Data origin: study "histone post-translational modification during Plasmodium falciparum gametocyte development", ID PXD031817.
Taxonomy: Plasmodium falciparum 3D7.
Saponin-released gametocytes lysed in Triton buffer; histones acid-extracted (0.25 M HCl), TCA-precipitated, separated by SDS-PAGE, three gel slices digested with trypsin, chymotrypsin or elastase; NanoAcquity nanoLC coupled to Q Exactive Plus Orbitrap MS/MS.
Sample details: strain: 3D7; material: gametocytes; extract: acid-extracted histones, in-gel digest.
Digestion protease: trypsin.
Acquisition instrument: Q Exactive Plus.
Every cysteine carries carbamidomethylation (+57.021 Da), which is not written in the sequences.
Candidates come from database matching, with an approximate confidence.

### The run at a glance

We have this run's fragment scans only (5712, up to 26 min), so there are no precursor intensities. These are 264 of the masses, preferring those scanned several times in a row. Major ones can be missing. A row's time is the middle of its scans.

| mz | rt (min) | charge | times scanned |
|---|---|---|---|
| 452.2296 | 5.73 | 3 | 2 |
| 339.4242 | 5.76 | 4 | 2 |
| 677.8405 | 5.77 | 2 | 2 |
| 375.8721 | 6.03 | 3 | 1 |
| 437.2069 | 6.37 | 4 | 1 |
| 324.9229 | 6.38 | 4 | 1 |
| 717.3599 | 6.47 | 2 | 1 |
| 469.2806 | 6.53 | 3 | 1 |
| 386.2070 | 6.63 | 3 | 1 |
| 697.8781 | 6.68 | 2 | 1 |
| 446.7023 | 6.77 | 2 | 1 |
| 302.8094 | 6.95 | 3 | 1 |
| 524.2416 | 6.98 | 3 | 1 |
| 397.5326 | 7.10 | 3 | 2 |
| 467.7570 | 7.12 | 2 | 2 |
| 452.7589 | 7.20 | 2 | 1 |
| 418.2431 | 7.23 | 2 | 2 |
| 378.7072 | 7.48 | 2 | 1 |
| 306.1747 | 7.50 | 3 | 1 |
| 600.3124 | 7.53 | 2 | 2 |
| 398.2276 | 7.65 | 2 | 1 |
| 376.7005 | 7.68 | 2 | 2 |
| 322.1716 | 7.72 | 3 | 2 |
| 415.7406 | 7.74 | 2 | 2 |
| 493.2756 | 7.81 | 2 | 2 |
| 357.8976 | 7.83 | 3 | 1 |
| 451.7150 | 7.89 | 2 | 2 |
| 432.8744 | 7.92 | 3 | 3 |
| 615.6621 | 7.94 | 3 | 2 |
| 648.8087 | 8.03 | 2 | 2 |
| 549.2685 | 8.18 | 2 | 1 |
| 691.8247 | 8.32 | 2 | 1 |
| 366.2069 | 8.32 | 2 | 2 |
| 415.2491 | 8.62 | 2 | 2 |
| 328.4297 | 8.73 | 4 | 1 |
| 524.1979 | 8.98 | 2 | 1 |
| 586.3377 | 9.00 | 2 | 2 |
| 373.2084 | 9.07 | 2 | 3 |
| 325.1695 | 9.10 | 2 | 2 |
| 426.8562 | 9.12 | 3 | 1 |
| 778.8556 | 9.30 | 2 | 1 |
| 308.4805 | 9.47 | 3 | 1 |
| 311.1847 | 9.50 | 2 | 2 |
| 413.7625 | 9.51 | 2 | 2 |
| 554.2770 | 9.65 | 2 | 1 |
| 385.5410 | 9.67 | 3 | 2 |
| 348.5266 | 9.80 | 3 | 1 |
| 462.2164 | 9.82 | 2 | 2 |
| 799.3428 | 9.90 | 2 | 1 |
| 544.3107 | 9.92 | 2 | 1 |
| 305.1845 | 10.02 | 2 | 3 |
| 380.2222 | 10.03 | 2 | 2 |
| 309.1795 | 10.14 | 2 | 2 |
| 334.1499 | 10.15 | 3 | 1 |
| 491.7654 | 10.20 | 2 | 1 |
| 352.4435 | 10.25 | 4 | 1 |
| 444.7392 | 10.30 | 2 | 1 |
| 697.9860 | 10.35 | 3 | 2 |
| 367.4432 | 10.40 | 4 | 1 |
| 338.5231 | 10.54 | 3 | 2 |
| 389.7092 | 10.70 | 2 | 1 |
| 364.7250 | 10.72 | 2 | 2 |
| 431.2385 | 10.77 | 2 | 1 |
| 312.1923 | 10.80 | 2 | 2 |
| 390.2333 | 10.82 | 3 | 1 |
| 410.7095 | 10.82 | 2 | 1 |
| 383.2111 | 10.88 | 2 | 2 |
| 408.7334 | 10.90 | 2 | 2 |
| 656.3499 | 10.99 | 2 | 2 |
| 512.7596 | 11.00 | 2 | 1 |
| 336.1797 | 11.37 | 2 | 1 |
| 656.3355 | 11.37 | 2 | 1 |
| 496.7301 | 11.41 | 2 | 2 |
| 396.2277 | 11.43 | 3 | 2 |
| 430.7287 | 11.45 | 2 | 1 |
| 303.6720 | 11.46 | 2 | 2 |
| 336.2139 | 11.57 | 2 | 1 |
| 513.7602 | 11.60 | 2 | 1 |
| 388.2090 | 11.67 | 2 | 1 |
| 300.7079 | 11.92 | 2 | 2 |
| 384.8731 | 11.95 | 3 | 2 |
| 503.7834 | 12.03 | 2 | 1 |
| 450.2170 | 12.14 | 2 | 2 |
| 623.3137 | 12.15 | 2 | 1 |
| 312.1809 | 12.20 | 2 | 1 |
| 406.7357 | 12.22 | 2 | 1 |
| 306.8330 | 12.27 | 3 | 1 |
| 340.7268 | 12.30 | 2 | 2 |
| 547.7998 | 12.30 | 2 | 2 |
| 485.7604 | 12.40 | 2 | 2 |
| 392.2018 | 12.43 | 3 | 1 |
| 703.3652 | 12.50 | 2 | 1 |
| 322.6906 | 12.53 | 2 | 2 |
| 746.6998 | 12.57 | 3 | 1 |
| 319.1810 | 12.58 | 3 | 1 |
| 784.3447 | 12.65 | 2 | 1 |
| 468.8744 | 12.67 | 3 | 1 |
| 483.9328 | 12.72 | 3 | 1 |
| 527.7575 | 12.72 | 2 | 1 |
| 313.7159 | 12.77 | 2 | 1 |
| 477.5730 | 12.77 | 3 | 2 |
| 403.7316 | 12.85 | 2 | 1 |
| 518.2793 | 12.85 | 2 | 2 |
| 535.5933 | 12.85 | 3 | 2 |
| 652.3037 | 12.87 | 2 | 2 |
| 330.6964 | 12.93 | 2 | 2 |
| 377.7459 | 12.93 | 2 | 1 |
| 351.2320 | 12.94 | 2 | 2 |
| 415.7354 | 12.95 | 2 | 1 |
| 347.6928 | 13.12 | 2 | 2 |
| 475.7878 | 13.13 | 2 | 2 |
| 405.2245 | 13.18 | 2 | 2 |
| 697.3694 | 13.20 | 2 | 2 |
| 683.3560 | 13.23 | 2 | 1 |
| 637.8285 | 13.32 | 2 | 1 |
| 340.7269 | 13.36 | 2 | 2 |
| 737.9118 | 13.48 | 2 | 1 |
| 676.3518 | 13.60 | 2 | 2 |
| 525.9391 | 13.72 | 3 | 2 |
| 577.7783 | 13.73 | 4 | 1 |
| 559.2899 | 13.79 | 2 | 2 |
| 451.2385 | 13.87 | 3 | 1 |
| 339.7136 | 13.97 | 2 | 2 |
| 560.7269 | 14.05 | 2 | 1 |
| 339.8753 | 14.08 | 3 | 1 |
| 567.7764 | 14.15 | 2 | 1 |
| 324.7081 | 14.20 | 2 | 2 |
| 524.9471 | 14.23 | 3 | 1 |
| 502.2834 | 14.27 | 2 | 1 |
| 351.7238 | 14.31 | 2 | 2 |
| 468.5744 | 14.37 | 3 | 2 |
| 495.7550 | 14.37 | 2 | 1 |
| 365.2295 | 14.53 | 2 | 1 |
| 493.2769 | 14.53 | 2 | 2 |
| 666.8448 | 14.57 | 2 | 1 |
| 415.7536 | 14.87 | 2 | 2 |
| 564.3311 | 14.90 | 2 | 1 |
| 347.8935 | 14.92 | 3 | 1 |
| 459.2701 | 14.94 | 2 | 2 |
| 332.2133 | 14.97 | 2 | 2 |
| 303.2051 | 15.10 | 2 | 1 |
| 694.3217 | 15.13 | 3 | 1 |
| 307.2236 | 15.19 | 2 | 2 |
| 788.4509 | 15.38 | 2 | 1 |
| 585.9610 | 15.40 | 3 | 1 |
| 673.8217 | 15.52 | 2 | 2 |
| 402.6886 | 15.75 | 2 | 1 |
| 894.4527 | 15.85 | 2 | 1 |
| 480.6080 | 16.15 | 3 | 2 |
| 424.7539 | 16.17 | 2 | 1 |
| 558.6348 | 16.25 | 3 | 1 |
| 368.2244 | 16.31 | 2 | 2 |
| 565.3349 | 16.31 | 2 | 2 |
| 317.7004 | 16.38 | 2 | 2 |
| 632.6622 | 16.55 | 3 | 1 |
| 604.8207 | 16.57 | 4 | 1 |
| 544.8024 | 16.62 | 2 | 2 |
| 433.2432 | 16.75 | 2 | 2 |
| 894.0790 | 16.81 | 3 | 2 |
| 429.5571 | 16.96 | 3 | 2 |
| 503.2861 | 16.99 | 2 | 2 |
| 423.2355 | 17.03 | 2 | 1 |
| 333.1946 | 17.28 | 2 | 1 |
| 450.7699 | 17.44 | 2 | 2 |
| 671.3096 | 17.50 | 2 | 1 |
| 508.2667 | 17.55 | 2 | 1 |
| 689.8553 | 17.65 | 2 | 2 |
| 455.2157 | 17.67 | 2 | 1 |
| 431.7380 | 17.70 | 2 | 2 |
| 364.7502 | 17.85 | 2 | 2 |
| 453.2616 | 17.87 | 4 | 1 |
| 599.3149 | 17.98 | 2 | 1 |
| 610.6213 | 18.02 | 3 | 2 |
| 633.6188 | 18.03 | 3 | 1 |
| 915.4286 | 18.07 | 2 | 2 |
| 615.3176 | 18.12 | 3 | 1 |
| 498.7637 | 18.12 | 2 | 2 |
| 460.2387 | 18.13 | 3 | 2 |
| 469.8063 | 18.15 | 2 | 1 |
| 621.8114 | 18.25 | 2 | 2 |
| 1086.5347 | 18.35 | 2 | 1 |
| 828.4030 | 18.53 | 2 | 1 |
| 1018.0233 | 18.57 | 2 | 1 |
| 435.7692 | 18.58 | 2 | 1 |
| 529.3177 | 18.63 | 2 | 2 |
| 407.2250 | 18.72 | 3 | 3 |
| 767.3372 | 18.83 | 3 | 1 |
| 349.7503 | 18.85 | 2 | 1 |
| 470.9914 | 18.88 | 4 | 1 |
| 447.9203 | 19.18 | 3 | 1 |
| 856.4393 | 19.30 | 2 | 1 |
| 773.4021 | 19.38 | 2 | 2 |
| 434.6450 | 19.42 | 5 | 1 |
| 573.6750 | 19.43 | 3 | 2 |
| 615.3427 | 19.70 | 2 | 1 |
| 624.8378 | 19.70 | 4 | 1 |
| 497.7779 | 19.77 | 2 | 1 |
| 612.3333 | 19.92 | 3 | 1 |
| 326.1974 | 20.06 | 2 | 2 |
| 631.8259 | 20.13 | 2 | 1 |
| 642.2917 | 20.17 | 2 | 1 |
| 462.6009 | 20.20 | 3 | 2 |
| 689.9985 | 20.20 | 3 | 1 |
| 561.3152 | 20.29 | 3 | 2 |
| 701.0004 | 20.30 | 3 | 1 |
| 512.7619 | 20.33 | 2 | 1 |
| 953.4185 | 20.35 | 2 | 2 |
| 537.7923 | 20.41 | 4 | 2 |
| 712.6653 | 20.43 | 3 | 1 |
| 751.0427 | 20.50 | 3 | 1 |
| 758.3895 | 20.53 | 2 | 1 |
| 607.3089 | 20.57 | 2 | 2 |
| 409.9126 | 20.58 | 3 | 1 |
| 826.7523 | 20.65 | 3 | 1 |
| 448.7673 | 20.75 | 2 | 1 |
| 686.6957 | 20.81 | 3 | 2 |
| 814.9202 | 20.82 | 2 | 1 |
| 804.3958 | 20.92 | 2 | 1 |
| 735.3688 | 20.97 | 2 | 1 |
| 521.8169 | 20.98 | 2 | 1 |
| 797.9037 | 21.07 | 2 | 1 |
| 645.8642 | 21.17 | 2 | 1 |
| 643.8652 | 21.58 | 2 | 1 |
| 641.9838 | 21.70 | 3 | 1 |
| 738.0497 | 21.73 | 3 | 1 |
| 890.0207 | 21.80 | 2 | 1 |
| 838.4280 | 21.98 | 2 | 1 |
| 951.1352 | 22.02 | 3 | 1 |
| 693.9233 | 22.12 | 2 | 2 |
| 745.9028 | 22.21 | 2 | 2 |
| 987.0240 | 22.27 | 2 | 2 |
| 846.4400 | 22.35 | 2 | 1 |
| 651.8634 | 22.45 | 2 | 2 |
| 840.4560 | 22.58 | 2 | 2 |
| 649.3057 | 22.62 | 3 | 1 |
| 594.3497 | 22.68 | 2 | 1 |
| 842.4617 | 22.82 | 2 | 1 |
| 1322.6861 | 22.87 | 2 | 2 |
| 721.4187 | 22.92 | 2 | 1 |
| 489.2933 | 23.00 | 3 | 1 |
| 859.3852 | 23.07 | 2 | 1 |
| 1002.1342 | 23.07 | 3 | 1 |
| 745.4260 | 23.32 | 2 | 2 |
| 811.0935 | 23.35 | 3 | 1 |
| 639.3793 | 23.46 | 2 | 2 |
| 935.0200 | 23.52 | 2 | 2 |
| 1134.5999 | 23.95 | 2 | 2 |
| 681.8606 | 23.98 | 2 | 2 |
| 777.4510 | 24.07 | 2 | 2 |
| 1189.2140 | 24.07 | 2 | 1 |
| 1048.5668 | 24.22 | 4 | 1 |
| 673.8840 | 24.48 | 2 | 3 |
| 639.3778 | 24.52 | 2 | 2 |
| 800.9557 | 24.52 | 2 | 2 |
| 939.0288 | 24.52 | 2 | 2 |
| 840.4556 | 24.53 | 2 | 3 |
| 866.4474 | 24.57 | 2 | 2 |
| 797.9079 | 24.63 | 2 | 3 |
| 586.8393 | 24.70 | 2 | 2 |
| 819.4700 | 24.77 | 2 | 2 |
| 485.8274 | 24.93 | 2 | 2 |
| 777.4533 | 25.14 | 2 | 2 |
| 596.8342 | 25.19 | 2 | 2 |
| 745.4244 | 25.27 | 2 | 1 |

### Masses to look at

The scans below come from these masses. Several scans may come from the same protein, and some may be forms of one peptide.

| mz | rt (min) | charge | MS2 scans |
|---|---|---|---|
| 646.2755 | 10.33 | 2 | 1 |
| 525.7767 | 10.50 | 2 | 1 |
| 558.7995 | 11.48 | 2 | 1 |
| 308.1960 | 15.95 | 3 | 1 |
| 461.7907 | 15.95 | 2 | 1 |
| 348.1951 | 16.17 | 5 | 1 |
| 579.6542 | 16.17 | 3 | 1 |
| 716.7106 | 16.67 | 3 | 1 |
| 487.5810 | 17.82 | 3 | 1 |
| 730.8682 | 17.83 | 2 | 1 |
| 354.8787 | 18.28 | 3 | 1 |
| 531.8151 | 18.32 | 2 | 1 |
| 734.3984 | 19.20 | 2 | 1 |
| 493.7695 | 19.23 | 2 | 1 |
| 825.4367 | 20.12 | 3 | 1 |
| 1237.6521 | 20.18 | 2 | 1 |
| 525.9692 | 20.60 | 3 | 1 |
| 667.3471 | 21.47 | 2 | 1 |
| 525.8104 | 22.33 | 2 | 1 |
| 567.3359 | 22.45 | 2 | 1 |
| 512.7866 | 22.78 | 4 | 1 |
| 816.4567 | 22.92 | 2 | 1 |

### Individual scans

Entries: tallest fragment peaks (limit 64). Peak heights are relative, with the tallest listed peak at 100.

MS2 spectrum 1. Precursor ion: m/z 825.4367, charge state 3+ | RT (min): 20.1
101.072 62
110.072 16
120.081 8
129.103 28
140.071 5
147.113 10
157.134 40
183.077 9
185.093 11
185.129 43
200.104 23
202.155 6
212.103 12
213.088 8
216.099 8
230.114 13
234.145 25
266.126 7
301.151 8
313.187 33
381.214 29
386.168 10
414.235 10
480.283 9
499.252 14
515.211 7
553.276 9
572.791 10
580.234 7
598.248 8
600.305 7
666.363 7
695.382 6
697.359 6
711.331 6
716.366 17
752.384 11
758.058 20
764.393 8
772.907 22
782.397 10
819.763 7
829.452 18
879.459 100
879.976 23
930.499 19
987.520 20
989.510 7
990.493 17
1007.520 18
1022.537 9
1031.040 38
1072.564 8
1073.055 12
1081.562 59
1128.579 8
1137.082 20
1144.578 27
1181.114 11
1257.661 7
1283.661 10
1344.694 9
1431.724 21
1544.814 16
Marked peaks: 147.113 y1 +K, 234.145 y2 +S, 381.214 y3 +F, 480.283 y4 +V, 879.459 y8, 1007.520 y9 +Q, 1144.578 y10 +H, 572.791 y10^2, 1257.661 y11 +L, 1344.694 y12 +S, 1431.724 y13 +S, 1544.814 y14 +I, 772.907 y14^2, 829.452 y15^2 +I, 879.976 y16^2 +T, 987.520 y18^2 +NT, 1031.040 y19^2 +S, 1081.562 y20^2 +T, 1181.114 y22^2 +AQ, 185.129 b2 +IA, 313.187 b3 +Q, 414.235 b4 +T, 716.366 b7 +SNT, 930.499 b9 +TI, 129.103 y1-H2O, 764.393 y7-H2O, 989.510 y9-H2O, 990.493 y9-NH3, 1072.564 y20-H2O^2, 1073.055 y20-NH3^2, 1137.082 y21-NH3^2, 157.134 a2, 819.763 p-NH3^3, 185.093 int(PS), 200.104 int(AQ), 212.103 int(QT-H2O), 216.099 int(NT), 230.114 int(QT), 266.126 int(HQ), 301.151 int(AQT), 499.252 int(PSSQV), 101.072 immonium Q, 110.072 immonium H, 120.081 immonium F
Suggested sequence: IAQTSNTTIISSLHQPSSQVFSK
Reliability: near certain, 99%
Source protein: ABC transporter G family member 2 (PF3D7_1426500, Q8ILJ9)

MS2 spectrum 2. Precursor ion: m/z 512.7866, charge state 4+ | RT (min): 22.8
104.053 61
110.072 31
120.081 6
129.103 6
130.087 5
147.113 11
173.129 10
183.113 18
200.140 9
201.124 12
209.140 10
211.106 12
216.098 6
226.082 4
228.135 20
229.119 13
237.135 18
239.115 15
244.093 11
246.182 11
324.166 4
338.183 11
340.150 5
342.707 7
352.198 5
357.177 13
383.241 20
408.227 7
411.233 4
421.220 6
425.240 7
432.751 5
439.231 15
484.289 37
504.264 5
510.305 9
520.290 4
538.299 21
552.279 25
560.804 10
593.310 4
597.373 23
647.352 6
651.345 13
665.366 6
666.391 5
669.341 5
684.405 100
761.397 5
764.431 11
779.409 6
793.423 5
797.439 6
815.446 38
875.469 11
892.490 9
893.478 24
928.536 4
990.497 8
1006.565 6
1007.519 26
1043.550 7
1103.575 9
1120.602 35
Marked peaks: 147.113 y1 +K, 246.182 y2 +V, 383.241 y3 +H, 484.289 y4 +T, 597.373 y5 +L, 684.405 y6 +S, 342.707 y6^2, 815.446 y7 +M, 408.227 y7^2, 928.536 y8 +I, 1043.550 y9 +D, 228.135 b2 +LN, 357.177 b3 +E, 793.423 b7, 892.490 b8 +V, 1120.602 b10 +LD, 560.804 b10^2, 129.103 y1-H2O, 130.087 y1-NH3, 666.391 y6-H2O, 797.439 y7-H2O, 211.106 b2-NH3, 340.150 b3-NH3, 875.469 b8-NH3, 1103.575 b10-NH3, 200.140 a2, 173.129 int(SL-CO), 183.113 int(SL-H2O), 201.124 int(SL), 209.140 int(VH-CO), 216.098 int(NE-CO), 226.082 int(NE-H2O), 229.119 int(LD), 237.135 int(VH), 239.115 int(TH), 244.093 int(NE), 324.166 int(VHS), 338.183 int(THV), 352.198 int(LTH), 439.231 int(SLTH), 104.053 immonium M, 110.072 immonium H
Suggested sequence: LNELVHSVLDIMSLTHVK
Reliability: near certain, 99%
Source protein: ABC transporter G family member 2 (PF3D7_1426500, Q8ILJ9)

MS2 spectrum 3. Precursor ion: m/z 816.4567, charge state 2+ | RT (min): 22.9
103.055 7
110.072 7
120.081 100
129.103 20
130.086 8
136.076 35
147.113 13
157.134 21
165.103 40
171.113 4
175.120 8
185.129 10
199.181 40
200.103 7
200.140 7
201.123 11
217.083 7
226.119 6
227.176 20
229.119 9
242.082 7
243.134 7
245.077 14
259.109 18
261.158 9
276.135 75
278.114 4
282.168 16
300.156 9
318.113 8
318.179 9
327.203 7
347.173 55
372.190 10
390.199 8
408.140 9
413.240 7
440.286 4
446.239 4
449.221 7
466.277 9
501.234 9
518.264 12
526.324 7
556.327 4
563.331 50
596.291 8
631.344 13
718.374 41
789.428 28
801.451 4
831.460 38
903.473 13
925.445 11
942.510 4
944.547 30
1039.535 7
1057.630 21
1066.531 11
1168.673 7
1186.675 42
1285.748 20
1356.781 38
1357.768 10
Marked peaks: 147.113 y1 +K, 261.158 y2 +N, 390.199 y3 +E, 518.264 y4 +Q, 631.344 y5 +L, 718.374 y6 +S, 831.460 y7 +I, 944.547 y8 +L, 1057.630 y9 +L, 1186.675 y10 +E, 1285.748 y11 +V, 1356.781 y12 +A, 276.135 b2 +FQ, 347.173 b3 +A, 446.239 b4 +V, 801.451 b7 +ELL, 129.103 y1-H2O, 130.086 y1-NH3, 372.190 y3-H2O, 501.234 y4-NH3, 1168.673 y10-H2O, 259.109 b2-NH3, 171.113 int(AV), 199.181 int(LL-CO), 200.103 int(QA), 201.123 int(IS), 227.176 int(LL), 229.119 int(VE), 243.134 int(EL), 300.156 int(AVE), 413.240 int(AVEL), 120.081 immonium F
Suggested sequence: FQAVELLISLQENK
Reliability: near certain, 99%
Source protein: ABC transporter G family member 2 (PF3D7_1426500, Q8ILJ9)

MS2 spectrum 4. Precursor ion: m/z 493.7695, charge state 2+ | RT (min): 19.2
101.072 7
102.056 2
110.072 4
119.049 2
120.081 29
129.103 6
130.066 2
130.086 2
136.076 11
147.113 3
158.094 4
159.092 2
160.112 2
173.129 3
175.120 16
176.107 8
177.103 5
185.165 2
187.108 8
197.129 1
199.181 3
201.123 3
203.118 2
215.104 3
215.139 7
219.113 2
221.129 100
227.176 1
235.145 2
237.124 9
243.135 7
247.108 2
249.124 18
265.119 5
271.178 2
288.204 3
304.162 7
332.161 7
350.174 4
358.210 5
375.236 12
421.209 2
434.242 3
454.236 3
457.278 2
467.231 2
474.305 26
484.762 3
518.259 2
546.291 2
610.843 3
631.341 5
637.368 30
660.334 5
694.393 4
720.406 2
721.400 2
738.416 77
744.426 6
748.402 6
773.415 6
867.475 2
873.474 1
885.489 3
Marked peaks: 175.120 y1 +R, 288.204 y2 +L, 375.236 y3 +S, 474.305 y4 +V, 637.368 y5 +Y, 738.416 y6 +T, 885.489 y7 +F, 249.124 b2 +TF, 350.174 b3 +T, 158.094 y1-NH3, 271.178 y2-NH3, 358.210 y3-NH3, 457.278 y4-NH3, 720.406 y6-H2O, 867.475 y7-H2O, 434.242 y7-H2O^2, 332.161 b3-H2O, 221.129 a2, 484.762 p-H2O^2, 173.129 int(SL-CO), 187.108 int(VS), 201.123 int(SL), 237.124 int(TY-CO), 247.108 int(TY-H2O), 265.119 int(TY), 120.081 immonium F, 136.076 immonium Y
Suggested sequence: TFTYVSLR
Reliability: near certain, 99%
Source protein: ABC transporter G family member 2 (PF3D7_1426500, Q8ILJ9)

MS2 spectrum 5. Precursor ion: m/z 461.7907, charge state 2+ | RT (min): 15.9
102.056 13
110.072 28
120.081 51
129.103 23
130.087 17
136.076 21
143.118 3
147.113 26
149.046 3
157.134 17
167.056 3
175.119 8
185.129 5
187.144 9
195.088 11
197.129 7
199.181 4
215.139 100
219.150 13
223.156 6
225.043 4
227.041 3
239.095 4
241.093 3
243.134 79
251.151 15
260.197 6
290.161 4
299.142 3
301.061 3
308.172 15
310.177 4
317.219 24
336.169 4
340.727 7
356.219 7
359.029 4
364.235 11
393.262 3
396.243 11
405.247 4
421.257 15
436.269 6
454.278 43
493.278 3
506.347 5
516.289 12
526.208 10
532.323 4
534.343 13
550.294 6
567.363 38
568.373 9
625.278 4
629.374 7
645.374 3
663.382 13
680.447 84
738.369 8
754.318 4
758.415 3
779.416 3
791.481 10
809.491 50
Marked peaks: 147.113 y1 +K, 260.197 y2 +I, 317.219 y3 +G, 454.278 y4 +H, 567.363 y5 +L, 680.447 y6 +I, 340.727 y6^2, 809.491 y7 +E, 405.247 y7^2, 243.134 b2 +LE, 356.219 b3 +I, 663.382 b6 +LHG, 129.103 y1-H2O, 130.087 y1-NH3, 436.269 y4-H2O, 791.481 y7-H2O, 396.243 y7-H2O^2, 645.374 b6-H2O, 215.139 a2, 195.088 int(HG), 223.156 int(LH-CO), 251.151 int(LH), 308.172 int(LHG), 364.235 int(ILH), 421.257 int(ILHG), 493.278 int(EILH), 102.056 immonium E, 110.072 immonium H
Suggested sequence: LEILHGIK
Reliability: near certain, 99%
Source protein: ABC transporter G family member 2 (PF3D7_1426500, Q8ILJ9)

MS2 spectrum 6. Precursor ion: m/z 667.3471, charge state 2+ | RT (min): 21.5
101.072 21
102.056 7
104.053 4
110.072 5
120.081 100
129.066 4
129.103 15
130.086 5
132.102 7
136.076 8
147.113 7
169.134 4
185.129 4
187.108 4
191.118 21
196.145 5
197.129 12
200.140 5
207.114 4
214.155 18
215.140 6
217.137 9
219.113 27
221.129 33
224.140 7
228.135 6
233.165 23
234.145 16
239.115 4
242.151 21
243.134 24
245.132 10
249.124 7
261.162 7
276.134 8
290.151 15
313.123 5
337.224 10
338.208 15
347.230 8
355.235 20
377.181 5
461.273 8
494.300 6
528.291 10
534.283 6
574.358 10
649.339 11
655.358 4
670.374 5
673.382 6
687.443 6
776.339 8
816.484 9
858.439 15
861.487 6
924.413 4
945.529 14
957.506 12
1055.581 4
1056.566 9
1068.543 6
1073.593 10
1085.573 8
Marked peaks: 147.113 y1 +K, 234.145 y2 +S, 347.230 y3 +L, 494.300 y4 +F, 858.439 y7 +SNY, 957.506 y8 +V, 1085.573 y9 +Q, 249.124 b2 +TF, 377.181 b3 +Q, 129.103 y1-H2O, 130.086 y1-NH3, 1068.543 y9-NH3, 534.283 y9-H2O^2, 221.129 a2, 101.072 immonium Q, 120.081 immonium F, 136.076 immonium Y
Suggested sequence: TFQVSNYFLSK
Reliability: near certain, 99%
Source protein: ABC transporter G family member 2 (PF3D7_1426500, Q8ILJ9)

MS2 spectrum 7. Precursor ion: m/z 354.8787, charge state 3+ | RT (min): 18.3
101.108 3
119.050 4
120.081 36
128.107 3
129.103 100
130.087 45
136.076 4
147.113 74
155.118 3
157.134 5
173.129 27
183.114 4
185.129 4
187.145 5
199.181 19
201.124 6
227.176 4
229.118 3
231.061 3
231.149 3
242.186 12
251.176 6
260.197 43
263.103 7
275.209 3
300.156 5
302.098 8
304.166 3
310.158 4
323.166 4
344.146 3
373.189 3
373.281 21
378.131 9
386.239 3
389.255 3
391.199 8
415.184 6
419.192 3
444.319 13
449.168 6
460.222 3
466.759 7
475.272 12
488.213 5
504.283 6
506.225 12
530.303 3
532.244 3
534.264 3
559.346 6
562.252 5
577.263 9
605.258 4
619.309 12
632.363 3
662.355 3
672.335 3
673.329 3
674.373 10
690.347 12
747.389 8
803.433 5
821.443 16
Marked peaks: 147.113 y1 +K, 260.197 y2 +I, 373.281 y3 +L, 187.145 y3^2, 444.319 y4 +A, 559.346 y5 +D, 674.373 y6 +D, 821.443 y7 +F, 475.272 y8^2 +K, 242.186 b2 +IK, 389.255 b3 +F, 504.283 b4 +D, 619.309 b5 +D, 310.158 b5^2, 690.347 b6 +A, 803.433 b7 +L, 129.103 y1-H2O, 130.087 y1-NH3, 466.759 y8-NH3^2, 672.335 b6-H2O, 662.355 a6, 157.134 int(AL-CO), 185.129 int(AL), 199.181 int(LI-CO), 227.176 int(LI), 231.061 int(DD), 263.103 int(FD), 300.156 int(DAL), 302.098 int(DDA), 378.131 int(FDD), 391.199 int(KFD), 415.184 int(DDAL), 449.168 int(FDDA), 506.225 int(KFDD), 101.108 immonium K, 120.081 immonium F
Suggested sequence: IKFDDALIK
Reliability: near certain, 99%
Source protein: ABC transporter G family member 2 (PF3D7_1426500, Q8ILJ9)

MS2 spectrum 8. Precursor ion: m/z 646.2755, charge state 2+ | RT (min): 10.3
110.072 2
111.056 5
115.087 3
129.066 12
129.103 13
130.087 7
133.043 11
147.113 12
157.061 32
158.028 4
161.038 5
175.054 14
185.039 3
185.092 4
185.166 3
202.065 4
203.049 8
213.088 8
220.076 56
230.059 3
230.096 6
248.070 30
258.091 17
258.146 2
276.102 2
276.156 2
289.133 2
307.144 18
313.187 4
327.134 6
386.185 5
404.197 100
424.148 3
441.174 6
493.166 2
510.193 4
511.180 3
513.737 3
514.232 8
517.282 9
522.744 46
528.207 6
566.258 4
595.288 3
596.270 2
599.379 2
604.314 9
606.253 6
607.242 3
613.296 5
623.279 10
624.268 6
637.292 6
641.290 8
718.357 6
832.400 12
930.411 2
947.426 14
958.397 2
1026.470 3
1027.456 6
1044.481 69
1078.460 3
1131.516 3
Marked peaks: 147.113 y1 +K, 307.144 y2 +C, 404.197 y3 +P, 517.282 y4 +L, 604.314 y5 +S, 718.357 y6 +N, 832.400 y7 +N, 947.426 y8 +D, 1044.481 y9 +P, 522.744 y9^2, 1131.516 y10 +S, 566.258 y10^2, 248.070 b2 +CS, 129.103 y1-H2O, 130.087 y1-NH3, 289.133 y2-H2O, 386.185 y3-H2O, 1026.470 y9-H2O, 1027.456 y9-NH3, 513.737 y9-H2O^2, 514.232 y9-NH3^2, 230.059 b2-H2O, 133.043 a1, 220.076 a2, 185.092 int(SP), 213.088 int(PD), 230.096 int(PC-CO), 258.091 int(PC), 327.134 int(PDN), 441.174 int(PDNN), 528.207 int(PDNNS), 641.290 int(PDNNSL)
Suggested sequence: CSPDNNSLPCK
Reliability: near certain, 99%
Source protein: ABC transporter G family member 2 (PF3D7_1426500, Q8ILJ9)

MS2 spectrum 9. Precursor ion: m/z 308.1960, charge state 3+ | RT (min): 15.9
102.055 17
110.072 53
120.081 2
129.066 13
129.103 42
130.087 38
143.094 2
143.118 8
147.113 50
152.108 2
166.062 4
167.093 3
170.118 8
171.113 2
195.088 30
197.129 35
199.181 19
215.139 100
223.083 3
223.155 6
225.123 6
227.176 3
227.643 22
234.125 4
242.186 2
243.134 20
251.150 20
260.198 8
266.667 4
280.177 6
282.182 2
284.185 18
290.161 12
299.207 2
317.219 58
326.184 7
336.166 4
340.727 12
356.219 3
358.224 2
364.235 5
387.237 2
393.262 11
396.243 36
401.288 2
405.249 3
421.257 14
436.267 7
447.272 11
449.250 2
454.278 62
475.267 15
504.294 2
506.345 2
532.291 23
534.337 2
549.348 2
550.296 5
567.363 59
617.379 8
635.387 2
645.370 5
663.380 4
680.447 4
The same neutral mass as scan 5, at another charge and at about the same time. Recurring here: that scan's y1, y2, y3, y4, y5, y6, y6^2 and y7^2.
Marked peaks: 147.113 y1 +K, 260.198 y2 +I, 317.219 y3 +G, 454.278 y4 +H, 227.643 y4^2, 567.363 y5 +L, 284.185 y5^2, 680.447 y6 +I, 340.727 y6^2, 405.249 y7^2 +E, 243.134 b2 +LE, 356.219 b3 +I, 663.380 b6 +LHG, 129.103 y1-H2O, 130.087 y1-NH3, 242.186 y2-H2O, 299.207 y3-H2O, 436.267 y4-H2O, 396.243 y7-H2O^2, 225.123 b2-H2O, 645.370 b6-H2O, 215.139 a2, 635.387 a6, 143.118 int(GI-CO), 167.093 int(HG-CO), 171.113 int(GI), 195.088 int(HG), 199.181 int(IL-CO), 223.155 int(LH-CO), 227.176 int(IL), 251.150 int(LH), 364.235 int(ILH), 421.257 int(ILHG), 102.055 immonium E, 110.072 immonium H
Suggested sequence: LEILHGIK
Reliability: near certain, 99%
Source protein: ABC transporter G family member 2 (PF3D7_1426500, Q8ILJ9)

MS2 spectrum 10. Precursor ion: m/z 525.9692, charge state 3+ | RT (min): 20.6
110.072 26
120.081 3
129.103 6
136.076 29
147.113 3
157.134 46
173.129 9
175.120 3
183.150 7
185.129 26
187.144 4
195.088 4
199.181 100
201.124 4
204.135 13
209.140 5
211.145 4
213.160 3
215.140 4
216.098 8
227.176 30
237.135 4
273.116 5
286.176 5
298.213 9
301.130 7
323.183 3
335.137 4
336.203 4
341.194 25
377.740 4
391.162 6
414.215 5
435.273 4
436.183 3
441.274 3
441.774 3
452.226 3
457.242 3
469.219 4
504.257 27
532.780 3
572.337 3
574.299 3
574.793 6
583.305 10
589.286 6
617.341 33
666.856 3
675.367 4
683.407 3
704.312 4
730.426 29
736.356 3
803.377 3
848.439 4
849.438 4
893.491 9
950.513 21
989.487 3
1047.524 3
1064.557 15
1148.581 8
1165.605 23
Marked peaks: 147.113 y1 +K, 204.135 y2 +G, 341.194 y3 +H, 504.257 y4 +Y, 617.341 y5 +I, 730.426 y6 +I, 893.491 y7 +Y, 950.513 y8 +G, 1064.557 y9 +N, 532.780 y9^2, 1165.605 y10 +T, 583.305 y10^2, 675.367 y12^2 +AI, 227.176 b2 +LI, 298.213 b3 +A, 683.407 b7, 129.103 y1-H2O, 323.183 y3-H2O, 1047.524 y9-NH3, 1148.581 y10-NH3, 574.299 y10-H2O^2, 574.793 y10-NH3^2, 666.856 y12-NH3^2, 199.181 a2, 157.134 int(IA-CO), 185.129 int(IA), 187.144 int(IT-CO), 195.088 int(HG), 215.140 int(IT), 216.098 int(TN), 286.176 int(AIT), 301.130 int(YH), 335.137 int(NGY), 414.215 int(IYH), 436.183 int(TNGY), 110.072 immonium H, 136.076 immonium Y
Suggested sequence: LIAITNGYIIYHGK
Reliability: near certain, 99%
Source protein: ABC transporter G family member 2 (PF3D7_1426500, Q8ILJ9)
Probably mixed in: HVVVHPIVLLSVVDHYNR [z=4] - 175.120 y1, 237.135 b2, 336.203 b3, 435.273 b4, 452.226 y3, 589.286 y4, 704.312 y5, 803.377 y6, 989.487 y8

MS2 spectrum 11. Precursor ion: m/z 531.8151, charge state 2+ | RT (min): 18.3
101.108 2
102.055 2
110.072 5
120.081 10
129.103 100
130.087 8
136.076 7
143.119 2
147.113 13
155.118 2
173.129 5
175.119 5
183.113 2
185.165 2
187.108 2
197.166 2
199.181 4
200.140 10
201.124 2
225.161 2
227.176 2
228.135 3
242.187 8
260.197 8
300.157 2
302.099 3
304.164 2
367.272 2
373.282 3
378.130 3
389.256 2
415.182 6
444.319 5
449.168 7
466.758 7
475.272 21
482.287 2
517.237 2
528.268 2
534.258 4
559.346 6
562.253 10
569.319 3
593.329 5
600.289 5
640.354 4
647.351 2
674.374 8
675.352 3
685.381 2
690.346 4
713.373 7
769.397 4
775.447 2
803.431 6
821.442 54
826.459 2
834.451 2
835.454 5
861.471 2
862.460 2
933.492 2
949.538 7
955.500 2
Same neutral mass as scan 7, in a different charge state and at about the same time. Recurring here: that scan's y1, y2, y3, y4, y5, y6, y7 and y8^2.
Marked peaks: 147.113 y1 +K, 260.197 y2 +I, 373.282 y3 +L, 444.319 y4 +A, 559.346 y5 +D, 674.374 y6 +D, 821.442 y7 +F, 949.538 y8 +K, 475.272 y8^2, 242.187 b2 +IK, 389.256 b3 +F, 690.346 b6 +DDA, 803.431 b7 +L, 129.103 y1-H2O, 130.087 y1-NH3, 466.758 y8-NH3^2, 225.161 b2-NH3, 199.181 int(LI-CO), 227.176 int(LI), 300.157 int(DAL), 302.099 int(DDA), 378.130 int(FDD), 415.182 int(DDAL), 449.168 int(FDDA), 101.108 immonium K, 120.081 immonium F
Suggested sequence: IKFDDALIK
Reliability: near certain, 99%
Source protein: ABC transporter G family member 2 (PF3D7_1426500, Q8ILJ9)
Probably mixed in: RWEQLLEASAVHR [z=3] - 175.119 y1, 482.287 y4, 569.319 y5, 600.289 b4, 640.354 y6, 713.373 b5, 769.397 y7, 826.459 b6, 955.500 b7

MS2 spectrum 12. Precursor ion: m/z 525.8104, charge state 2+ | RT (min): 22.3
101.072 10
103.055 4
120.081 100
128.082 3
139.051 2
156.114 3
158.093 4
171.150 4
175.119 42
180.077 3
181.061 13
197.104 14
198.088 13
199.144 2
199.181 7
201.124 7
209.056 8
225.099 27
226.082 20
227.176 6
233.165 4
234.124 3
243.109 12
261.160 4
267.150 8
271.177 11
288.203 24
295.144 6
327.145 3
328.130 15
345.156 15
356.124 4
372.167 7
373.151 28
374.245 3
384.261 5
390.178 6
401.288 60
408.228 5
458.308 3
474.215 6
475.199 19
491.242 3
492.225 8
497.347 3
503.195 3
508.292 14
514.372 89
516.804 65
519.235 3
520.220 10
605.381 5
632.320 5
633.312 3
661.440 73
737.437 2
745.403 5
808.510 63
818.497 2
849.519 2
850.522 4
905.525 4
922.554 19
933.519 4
Marked peaks: 175.119 y1 +R, 288.203 y2 +I, 401.288 y3 +L, 514.372 y4 +L, 661.440 y5 +F, 808.510 y6 +F, 922.554 y7 +N, 243.109 b2 +QN, 390.178 b3 +F, 158.093 y1-NH3, 271.177 y2-NH3, 384.261 y3-NH3, 497.347 y4-NH3, 905.525 y7-NH3, 225.099 b2-H2O, 226.082 b2-NH3, 372.167 b3-H2O, 373.151 b3-NH3, 519.235 b4-H2O, 520.220 b4-NH3, 632.320 b5-H2O, 745.403 b6-H2O, 101.072 a1, 516.804 p-H2O^2, 199.181 int(LL-CO), 227.176 int(LL), 233.165 int(FL-CO), 261.160 int(FL), 267.150 int(FF-CO), 295.144 int(FF), 374.245 int(FLL), 408.228 int(FFL), 120.081 immonium F
Suggested sequence: QNFFLLIR
Reliability: near certain, 99%
Source protein: ABC transporter G family member 2 (PF3D7_1426500, Q8ILJ9)

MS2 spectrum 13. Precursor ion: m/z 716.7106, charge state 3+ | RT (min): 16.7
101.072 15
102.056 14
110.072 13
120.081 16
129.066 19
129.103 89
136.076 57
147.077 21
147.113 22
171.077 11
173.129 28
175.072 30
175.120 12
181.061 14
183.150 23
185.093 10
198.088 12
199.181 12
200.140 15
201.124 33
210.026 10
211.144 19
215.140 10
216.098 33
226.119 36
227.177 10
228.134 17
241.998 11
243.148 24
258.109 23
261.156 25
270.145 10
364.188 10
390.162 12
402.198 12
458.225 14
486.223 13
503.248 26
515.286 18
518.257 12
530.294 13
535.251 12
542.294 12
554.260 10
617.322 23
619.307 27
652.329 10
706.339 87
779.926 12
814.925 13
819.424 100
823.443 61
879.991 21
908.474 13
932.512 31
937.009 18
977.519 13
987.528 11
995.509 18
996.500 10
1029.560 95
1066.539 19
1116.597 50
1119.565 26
Marked peaks: 147.113 y1 +K, 261.156 y2 +N, 518.257 y4 +QE, 619.307 y5 +T, 706.339 y6 +S, 819.424 y7 +L, 932.512 y8 +I, 1029.560 y9 +P, 515.286 y9^2, 1116.597 y10 +S, 779.926 y14^2, 823.443 y15^2 +S, 879.991 y16^2 +L, 937.009 y17^2 +N, 987.528 y18^2 +T, 175.072 b2 +SS, 390.162 b4 +TN, 503.248 b5 +L, 1119.565 b11, 129.103 y1-H2O, 814.925 y15-NH3^2, 258.109 b3-H2O, 486.223 b5-NH3, 147.077 a2, 173.129 int(LS-CO), 183.150 int(PI-CO), 185.093 int(SP), 198.088 int(TN-H2O), 199.181 int(IL-CO), 200.140 int(NL-CO), 201.124 int(LS), 211.144 int(PI), 216.098 int(TN), 227.177 int(IL), 228.134 int(NL), 402.198 int(NLSS), 101.072 immonium Q, 102.056 immonium E
Suggested sequence: SSTNLSSINKSPILSTQENK
Reliability: near certain, 99%
Source protein: ABC transporter G family member 2 (PF3D7_1426500, Q8ILJ9)

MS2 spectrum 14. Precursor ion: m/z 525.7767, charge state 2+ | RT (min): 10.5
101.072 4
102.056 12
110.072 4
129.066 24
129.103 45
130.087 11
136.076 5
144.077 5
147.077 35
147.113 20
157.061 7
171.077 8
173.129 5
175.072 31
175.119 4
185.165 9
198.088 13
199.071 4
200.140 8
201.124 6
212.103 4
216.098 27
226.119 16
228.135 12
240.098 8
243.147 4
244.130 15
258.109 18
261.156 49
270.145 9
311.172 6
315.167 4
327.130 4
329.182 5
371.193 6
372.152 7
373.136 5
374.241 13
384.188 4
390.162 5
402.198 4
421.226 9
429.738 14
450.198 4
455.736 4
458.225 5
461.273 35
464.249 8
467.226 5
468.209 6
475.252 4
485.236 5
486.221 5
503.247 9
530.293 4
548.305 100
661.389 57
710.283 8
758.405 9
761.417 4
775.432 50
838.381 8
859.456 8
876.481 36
Against scan 13, the neutral mass is about 1097.57 Da lighter. The peaks in common include scan 13's b2, b4, b5, y1 and y2.
Marked peaks: 147.113 y1 +K, 261.156 y2 +N, 374.241 y3 +I, 461.273 y4 +S, 548.305 y5 +S, 661.389 y6 +L, 775.432 y7 +N, 876.481 y8 +T, 175.072 b2 +SS, 390.162 b4 +TN, 503.247 b5 +L, 129.103 y1-H2O, 130.087 y1-NH3, 243.147 y2-H2O, 244.130 y2-NH3, 530.293 y5-H2O, 758.405 y7-NH3, 859.456 y8-NH3, 429.738 y8-H2O^2, 157.061 b2-H2O, 258.109 b3-H2O, 372.152 b4-H2O, 373.136 b4-NH3, 485.236 b5-H2O, 486.221 b5-NH3, 147.077 a2, 475.252 a5, 173.129 int(LS-CO), 198.088 int(TN-H2O), 200.140 int(NL-CO), 201.124 int(LS), 216.098 int(TN), 228.135 int(NL), 311.172 int(TNL-H2O), 315.167 int(NLS), 329.182 int(TNL), 402.198 int(NLSS)
Suggested sequence: SSTNLSSINK
Reliability: near certain, 99%
Source protein: ABC transporter G family member 2 (PF3D7_1426500, Q8ILJ9)

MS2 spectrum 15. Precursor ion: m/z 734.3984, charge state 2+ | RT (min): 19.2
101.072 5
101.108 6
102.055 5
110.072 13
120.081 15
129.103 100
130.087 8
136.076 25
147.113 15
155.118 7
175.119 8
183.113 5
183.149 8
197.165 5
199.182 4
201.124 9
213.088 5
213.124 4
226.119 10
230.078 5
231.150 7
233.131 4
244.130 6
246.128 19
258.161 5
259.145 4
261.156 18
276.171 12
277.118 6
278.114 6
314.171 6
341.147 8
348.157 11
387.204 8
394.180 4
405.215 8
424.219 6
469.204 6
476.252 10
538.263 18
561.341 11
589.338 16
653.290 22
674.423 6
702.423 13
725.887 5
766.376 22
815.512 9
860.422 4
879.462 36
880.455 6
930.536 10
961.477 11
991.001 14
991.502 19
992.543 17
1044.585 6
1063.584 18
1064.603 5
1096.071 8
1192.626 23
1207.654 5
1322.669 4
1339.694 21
Marked peaks: 147.113 y1 +K, 261.156 y2 +N, 424.219 y3 +Y, 538.263 y4 +N, 653.290 y5 +D, 766.376 y6 +I, 879.462 y7 +L, 992.543 y8 +I, 1063.584 y9 +A, 1192.626 y10 +E, 1339.694 y11 +F, 276.171 b2 +KF, 405.215 b3 +E, 476.252 b4 +A, 589.338 b5 +I, 702.423 b6 +L, 815.512 b7 +I, 930.536 b8 +D, 1044.585 b9 +N, 1207.654 b10 +Y, 129.103 y1-H2O, 130.087 y1-NH3, 244.130 y2-NH3, 1322.669 y11-NH3, 258.161 b2-H2O, 259.145 b2-NH3, 387.204 b3-H2O, 101.108 a1, 561.341 a5, 674.423 a6, 725.887 p-NH3^2, 230.078 int(DN), 277.118 int(FE), 278.114 int(NY), 314.171 int(EAI), 348.157 int(FEA), 102.055 immonium E, 120.081 immonium F, 136.076 immonium Y
Suggested sequence: KFEAILIDNYNK
Reliability: near certain, 99%
Source protein: ABC transporter G family member 2 (PF3D7_1426500, Q8ILJ9)

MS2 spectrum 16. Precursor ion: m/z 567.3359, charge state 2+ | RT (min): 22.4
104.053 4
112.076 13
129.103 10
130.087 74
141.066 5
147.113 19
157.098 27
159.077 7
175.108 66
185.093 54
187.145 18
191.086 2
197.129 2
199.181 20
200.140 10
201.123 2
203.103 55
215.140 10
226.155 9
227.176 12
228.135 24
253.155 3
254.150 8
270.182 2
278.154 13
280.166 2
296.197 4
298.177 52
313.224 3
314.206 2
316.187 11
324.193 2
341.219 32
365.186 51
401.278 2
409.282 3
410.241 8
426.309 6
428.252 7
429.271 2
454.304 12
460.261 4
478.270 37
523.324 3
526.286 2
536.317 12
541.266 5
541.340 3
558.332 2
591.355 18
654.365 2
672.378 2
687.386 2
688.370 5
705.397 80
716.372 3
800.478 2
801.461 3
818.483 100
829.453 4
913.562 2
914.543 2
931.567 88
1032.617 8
Marked peaks: 147.113 y1 +K, 278.154 y2 +M, 365.186 y3 +S, 478.270 y4 +L, 591.355 y5 +I, 705.397 y6 +N, 818.483 y7 +L, 931.567 y8 +L, 1032.617 y9 +T, 203.103 b2 +TT, 316.187 b3 +L, 429.271 b4 +L, 129.103 y1-H2O, 130.087 y1-NH3, 460.261 y4-H2O, 687.386 y6-H2O, 688.370 y6-NH3, 800.478 y7-H2O, 801.461 y7-NH3, 913.562 y8-H2O, 914.543 y8-NH3, 185.093 b2-H2O, 298.177 b3-H2O, 526.286 b5-NH3, 175.108 a2, 401.278 a4, 558.332 p-H2O^2, 187.145 int(TL-CO), 197.129 int(TL-H2O), 199.181 int(LL-CO), 200.140 int(LN-CO), 201.123 int(LS), 215.140 int(TL), 227.176 int(LL), 228.135 int(LN), 296.197 int(ILS-H2O), 314.206 int(ILS), 341.219 int(LLN), 428.252 int(NILS), 454.304 int(LLNI), 104.053 immonium M
Suggested sequence: TTLLNILSMK
Reliability: near certain, 99%
Source protein: ABC transporter G family member 2 (PF3D7_1426500, Q8ILJ9)

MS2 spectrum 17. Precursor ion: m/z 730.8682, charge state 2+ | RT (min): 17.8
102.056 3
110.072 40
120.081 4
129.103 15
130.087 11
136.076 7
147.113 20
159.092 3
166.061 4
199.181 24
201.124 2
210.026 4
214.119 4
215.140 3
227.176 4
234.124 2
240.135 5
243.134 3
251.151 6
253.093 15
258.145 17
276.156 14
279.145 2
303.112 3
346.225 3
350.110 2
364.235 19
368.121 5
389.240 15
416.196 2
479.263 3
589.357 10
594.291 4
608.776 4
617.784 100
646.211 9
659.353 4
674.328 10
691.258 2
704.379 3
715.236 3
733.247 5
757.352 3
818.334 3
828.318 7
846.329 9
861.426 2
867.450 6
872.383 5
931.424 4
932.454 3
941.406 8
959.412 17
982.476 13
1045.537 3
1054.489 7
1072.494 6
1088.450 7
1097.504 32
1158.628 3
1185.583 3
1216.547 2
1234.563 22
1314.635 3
Marked peaks: 147.113 y1 +K, 276.156 y2 +E, 389.240 y3 +L, 589.357 y5 +SI, 704.379 y6 +D, 867.450 y7 +Y, 982.476 y8 +D, 1097.504 y9 +D, 1234.563 y10 +H, 617.784 y10^2, 674.328 y11^2 +I, 227.176 b2 +II, 364.235 b3 +H, 479.263 b4 +D, 594.291 b5 +D, 757.352 b6 +Y, 872.383 b7 +D, 959.412 b8 +S, 1072.494 b9 +I, 1185.583 b10 +L, 1314.635 b11 +E, 129.103 y1-H2O, 130.087 y1-NH3, 258.145 y2-H2O, 1216.547 y10-H2O, 608.776 y10-H2O^2, 346.225 b3-H2O, 941.406 b8-H2O, 1054.489 b9-H2O, 199.181 a2, 931.424 a8, 201.124 int(SI), 215.140 int(LE-CO), 243.134 int(LE), 251.151 int(IH), 253.093 int(HD), 368.121 int(HDD), 102.056 immonium E, 110.072 immonium H, 136.076 immonium Y
Suggested sequence: IIHDDYDSILEK
Reliability: near certain, 99%
Source protein: ABC transporter G family member 2 (PF3D7_1426500, Q8ILJ9)

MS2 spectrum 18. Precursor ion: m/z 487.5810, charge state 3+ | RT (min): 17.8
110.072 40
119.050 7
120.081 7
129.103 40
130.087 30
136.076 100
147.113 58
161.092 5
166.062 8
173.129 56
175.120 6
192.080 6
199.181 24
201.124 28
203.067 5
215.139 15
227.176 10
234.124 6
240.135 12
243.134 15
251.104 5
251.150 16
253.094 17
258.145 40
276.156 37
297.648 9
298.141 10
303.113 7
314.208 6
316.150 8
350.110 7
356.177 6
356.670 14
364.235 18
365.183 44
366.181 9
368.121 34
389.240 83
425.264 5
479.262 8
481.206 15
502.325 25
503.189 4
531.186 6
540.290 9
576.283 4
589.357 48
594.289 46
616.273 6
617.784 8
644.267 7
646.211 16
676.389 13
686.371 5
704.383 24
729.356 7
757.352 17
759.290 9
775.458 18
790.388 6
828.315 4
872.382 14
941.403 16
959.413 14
The same neutral mass as scan 17, at another charge and at about the same time. The peaks in common include scan 17's b7, b8, y1, y2, y3, y5, y6 and y10^2.
Marked peaks: 147.113 y1 +K, 276.156 y2 +E, 389.240 y3 +L, 502.325 y4 +I, 589.357 y5 +S, 704.383 y6 +D, 617.784 y10^2, 227.176 b2 +II, 364.235 b3 +H, 479.262 b4 +D, 240.135 b4^2, 594.289 b5 +D, 297.648 b5^2, 757.352 b6 +Y, 872.382 b7 +D, 959.413 b8 +S, 129.103 y1-H2O, 130.087 y1-NH3, 258.145 y2-H2O, 686.371 y6-H2O, 576.283 b5-H2O, 941.403 b8-H2O, 199.181 a2, 729.356 a6, 173.129 int(SI-CO), 201.124 int(SI), 203.067 int(DS), 215.139 int(LE-CO), 243.134 int(LE), 251.150 int(IH), 253.094 int(HD), 298.141 int(DSI-H2O), 314.208 int(SIL), 316.150 int(DSI), 366.181 int(IHD), 368.121 int(HDD), 481.206 int(IHDD), 531.186 int(HDDY), 110.072 immonium H, 136.076 immonium Y
Suggested sequence: IIHDDYDSILEK
Reliability: near certain, 99%
Source protein: ABC transporter G family member 2 (PF3D7_1426500, Q8ILJ9)

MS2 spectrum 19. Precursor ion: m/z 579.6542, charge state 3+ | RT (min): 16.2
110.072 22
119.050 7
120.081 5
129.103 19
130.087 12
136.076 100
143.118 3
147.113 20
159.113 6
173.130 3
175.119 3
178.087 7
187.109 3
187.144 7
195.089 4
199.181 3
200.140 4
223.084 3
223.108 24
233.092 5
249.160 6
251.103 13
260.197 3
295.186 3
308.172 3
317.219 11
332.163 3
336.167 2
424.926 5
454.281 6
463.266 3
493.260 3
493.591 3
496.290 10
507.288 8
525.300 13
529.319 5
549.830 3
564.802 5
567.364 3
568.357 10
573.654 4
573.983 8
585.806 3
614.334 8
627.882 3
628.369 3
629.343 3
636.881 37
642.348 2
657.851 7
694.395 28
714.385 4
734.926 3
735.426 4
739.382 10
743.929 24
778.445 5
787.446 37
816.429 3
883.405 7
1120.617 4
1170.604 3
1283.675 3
Compared with scan 5, the neutral mass is about 814.37 Da heavier. Recurring here: that scan's y1, y2, y3, y4 and y5. Shifted by that mass: that scan's b3 to 1170.604 (b10 here).
Marked peaks: 147.113 y1 +K, 260.197 y2 +I, 317.219 y3 +G, 159.113 y3^2, 454.281 y4 +H, 567.364 y5 +L, 568.357 y10^2, 636.881 y11^2 +H, 694.395 y12^2 +D, 463.266 y12^3, 743.929 y13^2 +V, 496.290 y13^3, 787.446 y14^2 +S, 525.300 y14^3, 251.103 b2 +YS, 1170.604 b10, 585.806 b10^2, 1283.675 b11 +L, 642.348 b11^2, 739.382 b13^2 +HG, 129.103 y1-H2O, 130.087 y1-NH3, 627.882 y11-H2O^2, 628.369 y11-NH3^2, 734.926 y13-H2O^2, 778.445 y14-H2O^2, 233.092 b2-H2O, 332.163 b3-H2O, 223.108 a2, 573.654 p-H2O^3, 573.983 p-NH3^3, 187.109 int(SV), 195.089 int(HG), 308.172 int(LHG), 110.072 immonium H, 136.076 immonium Y, 735.426 y13-H2O^2 iso1
Suggested sequence: YSVDHGRLEILHGIK
Reliability: near certain, 99%
Source protein: ABC transporter G family member 2 (PF3D7_1426500, Q8ILJ9)

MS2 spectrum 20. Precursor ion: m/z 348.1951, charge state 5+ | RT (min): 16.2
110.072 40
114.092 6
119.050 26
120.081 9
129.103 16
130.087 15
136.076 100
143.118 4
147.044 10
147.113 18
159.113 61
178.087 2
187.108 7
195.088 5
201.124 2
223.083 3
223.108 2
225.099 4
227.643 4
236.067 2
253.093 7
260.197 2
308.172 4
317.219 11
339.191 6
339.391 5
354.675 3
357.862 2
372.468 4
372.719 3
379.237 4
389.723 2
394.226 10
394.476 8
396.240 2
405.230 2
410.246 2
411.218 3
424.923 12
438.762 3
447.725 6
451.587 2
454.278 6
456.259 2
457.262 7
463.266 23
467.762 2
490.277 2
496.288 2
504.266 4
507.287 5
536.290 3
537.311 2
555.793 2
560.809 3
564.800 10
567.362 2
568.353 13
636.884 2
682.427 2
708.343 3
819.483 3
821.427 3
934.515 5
Same neutral mass as scan 19, at another charge and at about the same time. The peaks in common include that scan's y3, y3^2, y4, y5, y10^2, y11^2, y12^3 and y13^3.
Marked peaks: 147.113 y1 +K, 260.197 y2 +I, 317.219 y3 +G, 159.113 y3^2, 454.278 y4 +H, 227.643 y4^2, 567.362 y5 +L, 568.353 y10^2, 379.237 y10^3, 636.884 y11^2 +H, 424.923 y11^3, 463.266 y12^3 +D, 496.288 y13^3 +V, 129.103 y1-H2O, 130.087 y1-NH3, 396.240 y7-H2O^2, 223.108 a2, 187.108 int(SV), 195.088 int(HG), 225.099 int(DH-CO), 253.093 int(DH), 308.172 int(LHG), 456.259 int(GRLE), 110.072 immonium H, 136.076 immonium Y
Suggested sequence: YSVDHGRLEILHGIK
Reliability: near certain, 99%
Source protein: ABC transporter G family member 2 (PF3D7_1426500, Q8ILJ9)

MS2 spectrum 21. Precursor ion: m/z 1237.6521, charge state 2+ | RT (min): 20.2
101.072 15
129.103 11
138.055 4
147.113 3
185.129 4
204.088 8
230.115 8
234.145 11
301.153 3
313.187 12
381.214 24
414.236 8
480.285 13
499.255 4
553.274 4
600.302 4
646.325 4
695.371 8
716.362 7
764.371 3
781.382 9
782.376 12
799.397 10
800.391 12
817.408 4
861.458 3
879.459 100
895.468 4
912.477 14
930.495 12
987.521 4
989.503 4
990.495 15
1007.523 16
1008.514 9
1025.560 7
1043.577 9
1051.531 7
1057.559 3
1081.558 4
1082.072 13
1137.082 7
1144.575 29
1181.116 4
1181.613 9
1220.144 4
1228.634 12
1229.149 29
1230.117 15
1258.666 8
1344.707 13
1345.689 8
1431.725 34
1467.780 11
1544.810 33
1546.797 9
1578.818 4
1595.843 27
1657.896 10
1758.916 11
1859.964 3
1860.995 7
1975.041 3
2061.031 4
Same neutral mass as scan 1, at another charge and at about the same time. The peaks in common include scan 1's y9, y10, y12, y13, y14, y18^2, y20^2 and y22^2.
Marked peaks: 147.113 y1 +K, 234.145 y2 +S, 381.214 y3 +F, 480.285 y4 +V, 695.371 y6 +SQ, 879.459 y8 +PS, 1007.523 y9 +Q, 1144.575 y10 +H, 1344.707 y12 +SL, 1431.725 y13 +S, 1544.810 y14 +I, 1657.896 y15 +I, 987.521 y18^2 +NTT, 1081.558 y20^2 +TS, 1181.116 y22^2 +AQ, 185.129 b2 +IA, 313.187 b3 +Q, 414.236 b4 +T, 716.362 b7 +SNT, 817.408 b8 +T, 930.495 b9 +I, 1043.577 b10 +I, 1467.780 b14, 1595.843 b15 +Q, 129.103 y1-H2O, 861.458 y8-H2O, 989.503 y9-H2O, 990.495 y9-NH3, 1137.082 y21-NH3^2, 799.397 b8-H2O, 800.391 b8-NH3, 912.477 b9-H2O, 1025.560 b10-H2O, 1578.818 b15-NH3, 1228.634 p-H2O^2, 1229.149 p-NH3^2, 230.115 int(QT), 301.153 int(AQT), 499.255 int(PSSQV), 646.325 int(PSSQVF), 101.072 immonium Q, 1181.613 y22^2 iso1
Suggested sequence: IAQTSNTTIISSLHQPSSQVFSK
Reliability: near certain, 99%
Source protein: ABC transporter G family member 2 (PF3D7_1426500, Q8ILJ9)

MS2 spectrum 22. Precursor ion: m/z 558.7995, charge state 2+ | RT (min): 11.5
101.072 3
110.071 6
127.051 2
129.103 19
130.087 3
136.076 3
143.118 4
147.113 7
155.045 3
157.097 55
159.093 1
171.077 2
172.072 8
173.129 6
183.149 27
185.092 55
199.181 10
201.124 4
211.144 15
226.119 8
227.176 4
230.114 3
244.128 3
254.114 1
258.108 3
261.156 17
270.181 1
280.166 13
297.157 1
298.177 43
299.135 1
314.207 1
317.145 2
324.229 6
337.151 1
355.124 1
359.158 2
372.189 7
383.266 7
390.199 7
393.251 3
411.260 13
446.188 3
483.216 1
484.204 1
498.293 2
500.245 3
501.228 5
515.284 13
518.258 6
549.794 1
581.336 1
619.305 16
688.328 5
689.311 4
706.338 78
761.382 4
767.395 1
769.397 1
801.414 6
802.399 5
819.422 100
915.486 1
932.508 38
Against scan 13, this peptide measures about 1031.53 Da lighter. Recurring here: that scan's y1, y2, y4, y5, y6, y7, y8 and y9^2.
Marked peaks: 147.113 y1 +K, 261.156 y2 +N, 390.199 y3 +E, 518.258 y4 +Q, 619.305 y5 +T, 706.338 y6 +S, 819.422 y7 +L, 932.508 y8 +I, 515.284 y9^2 +P, 185.092 b2 +SP, 298.177 b3 +I, 411.260 b4 +L, 498.293 b5 +S, 129.103 y1-H2O, 130.087 y1-NH3, 244.128 y2-NH3, 372.189 y3-H2O, 500.245 y4-H2O, 501.228 y4-NH3, 688.328 y6-H2O, 689.311 y6-NH3, 801.414 y7-H2O, 802.399 y7-NH3, 915.486 y8-NH3, 280.166 b3-H2O, 393.251 b4-H2O, 581.336 b6-H2O, 157.097 a2, 270.181 a3, 383.266 a4, 549.794 p-H2O^2, 173.129 int(LS-CO), 183.149 int(PI-CO), 199.181 int(IL-CO), 201.124 int(LS), 211.144 int(PI), 227.176 int(IL), 230.114 int(TQ), 258.108 int(QE), 299.135 int(STQ-H2O), 314.207 int(ILS), 317.145 int(STQ), 324.229 int(PIL), 359.158 int(TQE), 446.188 int(STQE), 101.072 immonium Q
Suggested sequence: SPILSTQENK
Reliability: near certain, 99%
Source protein: ABC transporter G family member 2 (PF3D7_1426500, Q8ILJ9)

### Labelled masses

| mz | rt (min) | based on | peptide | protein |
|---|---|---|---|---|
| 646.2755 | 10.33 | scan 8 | CSPDNNSLPCK | ABC transporter G family member 2 (Q8ILJ9) |
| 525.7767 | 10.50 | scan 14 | SSTNLSSINK | ABC transporter G family member 2 (Q8ILJ9) |
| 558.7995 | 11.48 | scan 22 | SPILSTQENK | ABC transporter G family member 2 (Q8ILJ9) |
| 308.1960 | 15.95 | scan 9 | LEILHGIK | ABC transporter G family member 2 (Q8ILJ9) |
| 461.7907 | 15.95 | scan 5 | LEILHGIK | ABC transporter G family member 2 (Q8ILJ9) |
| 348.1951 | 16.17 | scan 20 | YSVDHGRLEILHGIK | ABC transporter G family member 2 (Q8ILJ9) |
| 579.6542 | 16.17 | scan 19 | YSVDHGRLEILHGIK | ABC transporter G family member 2 (Q8ILJ9) |
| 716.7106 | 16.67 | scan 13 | SSTNLSSINKSPILSTQENK | ABC transporter G family member 2 (Q8ILJ9) |
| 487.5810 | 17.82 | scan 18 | IIHDDYDSILEK | ABC transporter G family member 2 (Q8ILJ9) |
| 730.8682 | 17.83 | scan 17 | IIHDDYDSILEK | ABC transporter G family member 2 (Q8ILJ9) |
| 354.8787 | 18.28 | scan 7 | IKFDDALIK | ABC transporter G family member 2 (Q8ILJ9) |
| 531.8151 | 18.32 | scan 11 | IKFDDALIK | ABC transporter G family member 2 (Q8ILJ9) |
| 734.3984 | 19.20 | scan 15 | KFEAILIDNYNK | ABC transporter G family member 2 (Q8ILJ9) |
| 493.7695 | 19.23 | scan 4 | TFTYVSLR | ABC transporter G family member 2 (Q8ILJ9) |
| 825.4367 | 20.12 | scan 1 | IAQTSNTTIISSLHQPSSQVFSK | ABC transporter G family member 2 (Q8ILJ9) |
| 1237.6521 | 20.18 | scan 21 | IAQTSNTTIISSLHQPSSQVFSK | ABC transporter G family member 2 (Q8ILJ9) |
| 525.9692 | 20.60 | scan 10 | LIAITNGYIIYHGK | ABC transporter G family member 2 (Q8ILJ9) |
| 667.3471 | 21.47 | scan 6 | TFQVSNYFLSK | ABC transporter G family member 2 (Q8ILJ9) |
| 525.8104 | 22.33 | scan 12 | QNFFLLIR | ABC transporter G family member 2 (Q8ILJ9) |
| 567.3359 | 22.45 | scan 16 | TTLLNILSMK | ABC transporter G family member 2 (Q8ILJ9) |
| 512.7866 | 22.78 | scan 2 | LNELVHSVLDIMSLTHVK | ABC transporter G family member 2 (Q8ILJ9) |
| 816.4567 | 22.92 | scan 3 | FQAVELLISLQENK | ABC transporter G family member 2 (Q8ILJ9) |

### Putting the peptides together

- Scans 1, 2, 3, 4, 5, 6, 7, 8, 9, 10, 11, 12, 13, 14, 15, 16, 17, 18, 19, 20, 21 and 22: 17 peptides of ABC transporter G family member 2 (PF3D7_1426500, Q8ILJ9). These scans cover residues 28-42, 62-71, 130-147, 204-226, 230-243, 276-287, 308-319, 334-353, 362-375, 381-388, 470-480, 590-609 and 645-652 of its 660 residues.